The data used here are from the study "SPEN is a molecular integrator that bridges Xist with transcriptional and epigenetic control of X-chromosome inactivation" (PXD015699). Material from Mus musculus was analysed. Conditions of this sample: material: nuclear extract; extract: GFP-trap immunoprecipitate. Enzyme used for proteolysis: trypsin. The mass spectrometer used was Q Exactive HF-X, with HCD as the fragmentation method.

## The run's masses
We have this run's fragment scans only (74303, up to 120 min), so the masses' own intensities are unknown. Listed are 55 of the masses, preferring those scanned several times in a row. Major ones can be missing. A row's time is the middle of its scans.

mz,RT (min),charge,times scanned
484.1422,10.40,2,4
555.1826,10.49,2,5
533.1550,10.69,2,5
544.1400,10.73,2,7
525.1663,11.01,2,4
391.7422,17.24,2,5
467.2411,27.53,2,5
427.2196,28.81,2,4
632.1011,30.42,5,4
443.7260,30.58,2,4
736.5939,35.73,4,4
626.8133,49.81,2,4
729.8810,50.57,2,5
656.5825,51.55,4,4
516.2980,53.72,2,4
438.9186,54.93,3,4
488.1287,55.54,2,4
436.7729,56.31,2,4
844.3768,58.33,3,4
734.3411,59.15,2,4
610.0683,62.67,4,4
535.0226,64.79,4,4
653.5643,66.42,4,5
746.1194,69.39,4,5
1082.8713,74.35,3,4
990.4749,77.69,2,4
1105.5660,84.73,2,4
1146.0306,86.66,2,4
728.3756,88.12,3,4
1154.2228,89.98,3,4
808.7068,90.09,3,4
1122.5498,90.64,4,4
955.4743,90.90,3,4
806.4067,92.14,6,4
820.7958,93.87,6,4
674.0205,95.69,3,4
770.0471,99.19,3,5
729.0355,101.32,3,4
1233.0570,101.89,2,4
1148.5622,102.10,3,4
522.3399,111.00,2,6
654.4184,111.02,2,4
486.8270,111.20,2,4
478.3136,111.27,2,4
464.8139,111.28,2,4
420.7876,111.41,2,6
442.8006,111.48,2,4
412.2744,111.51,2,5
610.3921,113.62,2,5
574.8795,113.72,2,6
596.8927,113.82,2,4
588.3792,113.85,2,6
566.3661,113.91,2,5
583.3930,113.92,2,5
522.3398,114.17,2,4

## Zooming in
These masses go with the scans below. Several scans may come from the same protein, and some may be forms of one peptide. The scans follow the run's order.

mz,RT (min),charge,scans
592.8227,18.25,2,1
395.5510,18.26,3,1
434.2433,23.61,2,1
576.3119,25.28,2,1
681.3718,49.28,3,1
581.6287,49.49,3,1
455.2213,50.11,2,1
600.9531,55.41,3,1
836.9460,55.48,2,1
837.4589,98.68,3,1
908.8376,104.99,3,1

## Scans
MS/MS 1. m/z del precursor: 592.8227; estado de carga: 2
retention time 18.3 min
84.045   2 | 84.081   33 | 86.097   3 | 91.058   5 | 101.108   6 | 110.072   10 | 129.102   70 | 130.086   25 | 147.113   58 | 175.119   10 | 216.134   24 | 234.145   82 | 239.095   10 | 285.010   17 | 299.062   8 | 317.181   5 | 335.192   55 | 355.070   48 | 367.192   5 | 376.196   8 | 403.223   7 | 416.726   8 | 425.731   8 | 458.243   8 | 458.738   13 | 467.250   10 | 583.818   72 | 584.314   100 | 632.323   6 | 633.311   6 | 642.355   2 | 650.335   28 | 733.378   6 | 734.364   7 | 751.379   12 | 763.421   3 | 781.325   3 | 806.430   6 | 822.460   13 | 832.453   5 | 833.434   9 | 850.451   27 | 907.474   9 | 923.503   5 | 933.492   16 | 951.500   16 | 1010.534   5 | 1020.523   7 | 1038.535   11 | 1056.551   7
Proposed peptide: QHRLDTVTSK
Assignment confidence: confident
Other candidates: none found
Source protein: DNA repair protein RAD50 (Rad50, P70388)
Annotation: 84.045 = imm. Q-NH3, 84.081 = imm. K-NH3, 86.097 = imm. L/I, 101.108 = imm. K, 110.072 = imm. H, 129.102 = y1-H2O, 130.086 = y1-NH3, 147.113 = y1, 216.134 = y2-H2O, 234.145 = y2, 317.181 = y3-H2O, 335.192 = y3, 367.192 = b6-H2O^2, 376.196 = b6^2, 416.726 = b7-H2O^2, 425.731 = b7^2, 467.250 = b8-H2O^2, 583.818 = prec-H2O^2, 584.314 = prec-NH3^2, 632.323 = b5-H2O, 633.311 = b5-NH3, 650.335 = b5, 733.378 = b6-H2O, 734.364 = b6-NH3, 751.379 = b6, 763.421 = y7, 822.460 = a7, 833.434 = b7-NH3, 850.451 = b7, 923.503 = a8, 933.492 = b8-H2O, 951.500 = b8, 1010.534 = a9, 1020.523 = b9-H2O, 1038.535 = b9

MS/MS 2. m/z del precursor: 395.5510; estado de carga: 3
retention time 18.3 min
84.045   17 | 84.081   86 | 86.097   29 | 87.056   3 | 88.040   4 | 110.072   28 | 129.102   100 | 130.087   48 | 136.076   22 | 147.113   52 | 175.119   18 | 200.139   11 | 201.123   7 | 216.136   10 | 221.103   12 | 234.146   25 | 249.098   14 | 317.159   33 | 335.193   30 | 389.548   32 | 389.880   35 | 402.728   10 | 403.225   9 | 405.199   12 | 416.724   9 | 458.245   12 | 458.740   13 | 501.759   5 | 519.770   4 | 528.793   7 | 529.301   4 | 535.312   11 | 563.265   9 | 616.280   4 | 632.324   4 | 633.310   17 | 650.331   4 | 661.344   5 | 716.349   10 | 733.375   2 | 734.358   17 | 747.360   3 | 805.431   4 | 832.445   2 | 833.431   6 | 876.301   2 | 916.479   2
The same neutral mass as scan 1, at another charge and at about the same time. Shared peaks include that scan's b5, y1, y2 and y3.
Proposed peptide: QHRLDTVTSK
Assignment confidence: confident
Other candidates: none found
Source protein: DNA repair protein RAD50 (Rad50, P70388)
Annotation: 84.045 = imm. Q-NH3, 84.081 = imm. K-NH3, 86.097 = imm. L/I, 88.040 = imm. D, 110.072 = imm. H, 129.102 = y1-H2O, 130.087 = y1-NH3, 147.113 = y1, 201.123 = int TV, 216.136 = y2-H2O, 234.146 = y2, 249.098 = b2-NH3, 317.159 = b5-NH3^2, 335.193 = y3, 389.548 = prec-H2O^3, 389.880 = prec-NH3^3, 405.199 = b3-NH3, 416.724 = b7-H2O^2, 519.770 = b9^2, 528.793 = y9^2, 535.312 = b4, 632.324 = b5-H2O, 633.310 = b5-NH3, 650.331 = b5, 733.375 = b6-H2O, 734.358 = b6-NH3, 832.445 = b7-H2O, 833.431 = b7-NH3

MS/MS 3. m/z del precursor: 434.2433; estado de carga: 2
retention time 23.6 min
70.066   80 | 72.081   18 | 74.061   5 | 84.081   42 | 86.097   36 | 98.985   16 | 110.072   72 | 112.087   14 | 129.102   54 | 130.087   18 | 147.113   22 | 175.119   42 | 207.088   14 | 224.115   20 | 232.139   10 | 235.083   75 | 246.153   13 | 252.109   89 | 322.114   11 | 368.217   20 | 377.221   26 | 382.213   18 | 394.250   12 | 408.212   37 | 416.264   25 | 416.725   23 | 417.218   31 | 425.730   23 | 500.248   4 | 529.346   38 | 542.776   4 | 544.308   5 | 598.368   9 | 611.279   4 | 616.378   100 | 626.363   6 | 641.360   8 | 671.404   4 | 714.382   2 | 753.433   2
Proposed peptide: NHSLALGR
Assignment confidence: confident
Other candidates: none found
Source protein: DNA repair protein RAD50 (Rad50, P70388)
Annotation: 86.097 = imm. L/I, 110.072 = imm. H, 112.087 = imm. R-NH3, 175.119 = y1, 224.115 = a2, 232.139 = y2, 235.083 = b2-NH3, 252.109 = b2, 322.114 = b3-NH3, 368.217 = y7-H2O^2, 377.221 = y7^2, 416.264 = y4, 425.730 = prec-NH3^2, 529.346 = y5, 598.368 = y6-H2O, 616.378 = y6, 753.433 = y7

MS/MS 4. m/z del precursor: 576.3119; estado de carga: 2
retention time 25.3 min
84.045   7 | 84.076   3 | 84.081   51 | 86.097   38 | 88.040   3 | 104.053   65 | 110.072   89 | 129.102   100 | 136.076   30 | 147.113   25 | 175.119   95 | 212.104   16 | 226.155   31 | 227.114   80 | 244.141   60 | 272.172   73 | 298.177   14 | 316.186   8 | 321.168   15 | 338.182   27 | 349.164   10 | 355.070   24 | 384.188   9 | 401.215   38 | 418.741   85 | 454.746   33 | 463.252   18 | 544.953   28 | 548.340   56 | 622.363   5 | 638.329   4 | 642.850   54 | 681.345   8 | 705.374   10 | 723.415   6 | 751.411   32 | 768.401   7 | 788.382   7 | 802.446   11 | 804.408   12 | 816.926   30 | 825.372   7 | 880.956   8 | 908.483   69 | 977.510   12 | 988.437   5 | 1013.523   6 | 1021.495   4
Proposed peptide: SRPPALEPER
Assignment confidence: fairly confident
Other candidates: none found
Source protein: Polycomb group RING finger protein 6 (Pcgf6, Q99NA9)
Annotation: 84.045 = imm. E-H2O, 86.097 = imm. L/I, 175.119 = y1, 227.114 = b2-NH3, 244.141 = b2, 384.188 = y3-NH3, 401.215 = y3, 454.746 = y8^2, 622.363 = b6, 723.415 = a7, 751.411 = b7, 908.483 = y8, 977.510 = b9

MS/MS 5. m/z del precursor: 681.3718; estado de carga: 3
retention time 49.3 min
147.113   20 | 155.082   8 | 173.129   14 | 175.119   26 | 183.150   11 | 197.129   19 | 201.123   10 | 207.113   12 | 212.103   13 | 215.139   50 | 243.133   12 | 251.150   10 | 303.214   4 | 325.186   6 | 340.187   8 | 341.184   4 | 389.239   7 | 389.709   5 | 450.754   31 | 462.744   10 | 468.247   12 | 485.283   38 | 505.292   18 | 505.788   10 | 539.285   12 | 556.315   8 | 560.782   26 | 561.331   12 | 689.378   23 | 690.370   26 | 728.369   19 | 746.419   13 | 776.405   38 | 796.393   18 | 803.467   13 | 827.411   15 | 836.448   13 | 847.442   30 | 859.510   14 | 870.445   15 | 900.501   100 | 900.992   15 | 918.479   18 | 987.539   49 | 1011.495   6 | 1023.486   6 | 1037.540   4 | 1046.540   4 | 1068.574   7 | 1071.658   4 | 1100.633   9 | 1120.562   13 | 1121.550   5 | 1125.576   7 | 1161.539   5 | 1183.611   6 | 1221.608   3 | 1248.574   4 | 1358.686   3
Proposed peptide: EIKDAKEQISPLETALEK
Assignment confidence: confident
Other candidates: none found
Source protein: DNA repair protein RAD50 (Rad50, P70388)
Annotation: 147.113 = y1, 173.129 = int IS-CO, 201.123 = int IS, 215.139 = a2, 243.133 = b2, 340.187 = int PLE, 389.239 = y3, 450.754 = y8^2, 462.744 = b8-H2O^2, 468.247 = b4-H2O, 539.285 = b5-H2O, 561.331 = y5, 690.370 = y6, 836.448 = y15^2, 900.501 = y8, 987.539 = y9, 1100.633 = y10, 1125.576 = b10-NH3

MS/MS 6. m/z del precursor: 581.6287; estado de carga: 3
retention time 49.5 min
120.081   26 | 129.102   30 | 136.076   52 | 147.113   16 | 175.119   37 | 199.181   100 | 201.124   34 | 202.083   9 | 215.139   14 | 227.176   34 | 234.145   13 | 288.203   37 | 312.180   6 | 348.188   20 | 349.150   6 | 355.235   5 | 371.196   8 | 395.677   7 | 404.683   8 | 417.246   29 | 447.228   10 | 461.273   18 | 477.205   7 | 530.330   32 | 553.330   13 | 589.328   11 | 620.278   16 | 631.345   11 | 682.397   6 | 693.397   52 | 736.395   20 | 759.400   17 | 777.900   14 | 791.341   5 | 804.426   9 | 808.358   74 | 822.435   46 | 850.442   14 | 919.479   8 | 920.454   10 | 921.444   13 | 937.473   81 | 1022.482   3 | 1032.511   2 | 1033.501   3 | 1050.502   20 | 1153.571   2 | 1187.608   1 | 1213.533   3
Proposed peptide: STYRGQDIEYIEIR
Assignment confidence: confident
Other candidates: none found
Source protein: DNA repair protein RAD50 (Rad50, P70388)
Annotation: 136.076 = imm. Y, 175.119 = y1, 288.203 = y2, 395.677 = b7-H2O^2, 404.683 = b7^2, 417.246 = y3, 530.330 = y4, 693.397 = y5, 777.900 = y12^2, 804.426 = y6-H2O, 808.358 = b7, 822.435 = y6, 921.444 = b8

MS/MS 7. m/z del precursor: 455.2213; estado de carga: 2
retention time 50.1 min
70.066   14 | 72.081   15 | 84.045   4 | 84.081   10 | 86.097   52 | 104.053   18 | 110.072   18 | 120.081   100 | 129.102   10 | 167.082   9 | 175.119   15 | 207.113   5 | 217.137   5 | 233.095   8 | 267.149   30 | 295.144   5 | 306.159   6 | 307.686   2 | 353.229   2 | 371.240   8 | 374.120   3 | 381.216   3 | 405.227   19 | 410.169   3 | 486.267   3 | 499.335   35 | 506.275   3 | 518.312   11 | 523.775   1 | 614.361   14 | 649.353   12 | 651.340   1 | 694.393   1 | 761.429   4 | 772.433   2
Proposed peptide: EMMIVMR
Assignment confidence: confident
Other candidates: none found
Source protein: DNA repair protein RAD50 (Rad50, P70388)
Annotation: 72.081 = imm. V, 84.045 = imm. E-H2O, 86.097 = imm. L/I, 104.053 = imm. M, 175.119 = y1, 233.095 = a2, 306.159 = y2, 374.120 = b3-H2O, 405.227 = y3, 518.312 = y4, 649.353 = y5

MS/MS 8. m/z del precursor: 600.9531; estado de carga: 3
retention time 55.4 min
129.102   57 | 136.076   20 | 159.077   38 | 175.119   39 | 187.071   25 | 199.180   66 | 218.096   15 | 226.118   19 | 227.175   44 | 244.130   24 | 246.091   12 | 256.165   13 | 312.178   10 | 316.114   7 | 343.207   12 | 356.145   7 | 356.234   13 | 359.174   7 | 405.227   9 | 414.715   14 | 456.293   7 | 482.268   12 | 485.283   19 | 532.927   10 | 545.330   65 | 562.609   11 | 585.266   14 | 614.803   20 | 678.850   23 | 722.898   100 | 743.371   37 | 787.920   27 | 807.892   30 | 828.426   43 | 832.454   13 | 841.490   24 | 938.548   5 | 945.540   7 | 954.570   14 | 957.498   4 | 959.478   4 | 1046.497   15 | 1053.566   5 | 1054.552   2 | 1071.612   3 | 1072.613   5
Proposed peptide: DAEEKYREMMIVMR
Assignment confidence: fairly confident
Other candidates: none found
Source protein: DNA repair protein RAD50 (Rad50, P70388)
Annotation: 136.076 = imm. Y, 159.077 = a2, 175.119 = y1, 187.071 = b2, 316.114 = b3, 405.227 = y3, 562.609 = y13^3, 614.803 = y9^2, 678.850 = y10^2, 743.371 = y11^2, 807.892 = y12^2

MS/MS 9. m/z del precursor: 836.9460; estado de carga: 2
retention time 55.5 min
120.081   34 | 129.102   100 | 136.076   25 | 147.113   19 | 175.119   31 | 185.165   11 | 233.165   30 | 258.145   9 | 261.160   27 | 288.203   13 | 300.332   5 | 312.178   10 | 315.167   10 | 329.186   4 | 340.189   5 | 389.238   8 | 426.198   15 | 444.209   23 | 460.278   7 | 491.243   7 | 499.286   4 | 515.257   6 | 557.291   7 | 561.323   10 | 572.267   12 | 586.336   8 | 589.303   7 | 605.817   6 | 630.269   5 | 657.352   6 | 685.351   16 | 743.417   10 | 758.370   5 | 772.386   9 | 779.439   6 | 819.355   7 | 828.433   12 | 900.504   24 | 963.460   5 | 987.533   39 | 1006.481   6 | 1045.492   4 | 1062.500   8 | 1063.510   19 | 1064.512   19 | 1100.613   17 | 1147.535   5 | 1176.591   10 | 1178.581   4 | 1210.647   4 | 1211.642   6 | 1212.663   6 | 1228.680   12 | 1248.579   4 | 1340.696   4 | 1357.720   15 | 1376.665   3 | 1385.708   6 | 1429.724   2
Proposed peptide: DAKEQISPLETALEK isolated at M+1
Assignment confidence: confident
Other candidates: none found
Source protein: DNA repair protein RAD50 (Rad50, P70388)
Annotation: 129.102 = y1-H2O, 147.113 = y1, 258.145 = y2-H2O, 315.167 = b3, 340.189 = int PLE, 389.238 = y3, 426.198 = b4-H2O, 444.209 = b4, 460.278 = y4, 499.286 = int KEQI, 561.323 = y5, 572.267 = b5, 657.352 = a6, 685.351 = b6, 743.417 = y13^2, 772.386 = b7, 900.504 = y8, 987.533 = y9, 1100.613 = y10, 1211.642 = y11-NH3, 1228.680 = y11, 1340.696 = y12-NH3, 1357.720 = y12

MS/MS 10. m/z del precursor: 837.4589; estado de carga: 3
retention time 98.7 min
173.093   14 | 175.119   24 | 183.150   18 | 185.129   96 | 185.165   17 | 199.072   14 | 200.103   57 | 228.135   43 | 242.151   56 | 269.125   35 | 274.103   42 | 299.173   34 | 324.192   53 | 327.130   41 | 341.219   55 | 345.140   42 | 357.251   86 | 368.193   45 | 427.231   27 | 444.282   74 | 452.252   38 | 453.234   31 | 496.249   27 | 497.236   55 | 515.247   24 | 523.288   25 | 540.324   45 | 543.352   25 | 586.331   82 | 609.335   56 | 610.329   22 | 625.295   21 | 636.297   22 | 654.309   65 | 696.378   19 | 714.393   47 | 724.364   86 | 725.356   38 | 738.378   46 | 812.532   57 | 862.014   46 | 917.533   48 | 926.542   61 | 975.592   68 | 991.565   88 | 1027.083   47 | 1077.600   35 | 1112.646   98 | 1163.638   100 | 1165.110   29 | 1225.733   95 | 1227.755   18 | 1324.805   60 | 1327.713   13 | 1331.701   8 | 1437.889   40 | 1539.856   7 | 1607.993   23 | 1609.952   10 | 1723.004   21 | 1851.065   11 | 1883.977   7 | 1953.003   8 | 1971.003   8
Proposed peptide: AIGDTAMQDGLLVLHYGLVVSPLK
Assignment confidence: confident
Other candidates: none found
Source protein: Polycomb group RING finger protein 6 (Pcgf6, Q99NA9)
Annotation: 173.093 = int TA, 185.129 = b2, 242.151 = b3, 274.103 = int GDT, 345.140 = int GDTA, 357.251 = y3, 444.282 = y4, 543.352 = y5, 812.532 = y8, 862.014 = y16^2, 917.533 = y17-NH3^2, 975.592 = y9, 991.565 = y18^2, 1027.083 = y19^2, 1077.600 = y20^2, 1112.646 = y10, 1163.638 = y22^2, 1225.733 = y11, 1324.805 = y12, 1437.889 = y13, 1607.993 = y15, 1851.065 = y17

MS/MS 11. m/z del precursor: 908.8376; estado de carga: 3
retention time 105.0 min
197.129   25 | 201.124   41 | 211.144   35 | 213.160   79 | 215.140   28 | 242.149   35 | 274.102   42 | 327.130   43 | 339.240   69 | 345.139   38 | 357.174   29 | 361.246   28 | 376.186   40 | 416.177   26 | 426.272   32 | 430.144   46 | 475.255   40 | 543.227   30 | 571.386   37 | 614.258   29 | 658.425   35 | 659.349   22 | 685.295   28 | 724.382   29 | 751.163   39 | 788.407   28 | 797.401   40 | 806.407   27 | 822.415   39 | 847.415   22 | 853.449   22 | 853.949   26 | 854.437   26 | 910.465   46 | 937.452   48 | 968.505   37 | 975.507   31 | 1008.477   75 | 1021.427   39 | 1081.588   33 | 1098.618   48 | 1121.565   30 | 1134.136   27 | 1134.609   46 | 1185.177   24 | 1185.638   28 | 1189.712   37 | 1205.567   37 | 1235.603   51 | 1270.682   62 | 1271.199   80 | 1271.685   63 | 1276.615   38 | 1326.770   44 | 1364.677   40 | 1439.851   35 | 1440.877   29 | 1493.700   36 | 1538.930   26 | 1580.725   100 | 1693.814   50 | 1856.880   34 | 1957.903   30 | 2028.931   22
Relative to scan 10, the neutral mass is about 214.14 Da heavier. The peaks in common include that scan's b3. Shifted by that mass: that scan's y3 to 571.386 (y5 here), y9 to 1189.712 (y11 here), y10 to 1326.770 (y12 here), y11 to 1439.851 (y13 here), y12 to 1538.930 (y14 here).
Proposed peptide: AIGDTAMQDGLLVLHYGLVVSPLKIT
Assignment confidence: fairly confident
Other candidates: none found
Source protein: Polycomb group RING finger protein 6 (Pcgf6, Q99NA9)
Annotation: 215.140 = y2-H2O, 242.149 = b3, 274.102 = int GDT, 339.240 = int PLK, 345.139 = int GDTA, 357.174 = b4, 361.246 = y3, 571.386 = y5, 975.507 = b19-H2O^2, 1098.618 = y20^2, 1134.136 = y21^2, 1189.712 = y11, 1270.682 = y24^2, 1326.770 = y12, 1439.851 = y13, 1538.930 = y14

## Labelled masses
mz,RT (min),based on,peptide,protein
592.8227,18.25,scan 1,QHRLDTVTSK,Rad50
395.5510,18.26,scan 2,QHRLDTVTSK,Rad50
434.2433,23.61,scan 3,NHSLALGR,Rad50
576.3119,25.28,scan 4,SRPPALEPER,Pcgf6
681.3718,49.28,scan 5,EIKDAKEQISPLETALEK,Rad50
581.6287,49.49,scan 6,STYRGQDIEYIEIR,Rad50
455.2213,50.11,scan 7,EMMIVMR,Rad50
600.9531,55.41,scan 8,DAEEKYREMMIVMR,Rad50
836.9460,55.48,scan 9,DAKEQISPLETALEK isolated at M+1,Rad50
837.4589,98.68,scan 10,AIGDTAMQDGLLVLHYGLVVSPLK,Pcgf6
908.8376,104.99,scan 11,AIGDTAMQDGLLVLHYGLVVSPLKIT,Pcgf6

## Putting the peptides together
- Scans 1, 2, 3, 5, 6, 7, 8 and 9: 7 peptides of DNA repair protein RAD50 (Rad50, P70388). These scans cover residues 836-845, 904-921, 1070-1077, 1099-1112 and 1153-1166 of its 1312 residues.
- Scans 4, 10 and 11: 3 peptides of Polycomb group RING finger protein 6 (Pcgf6, Q99NA9). These scans cover residues 63-72 and 328-353 of its 353 residues.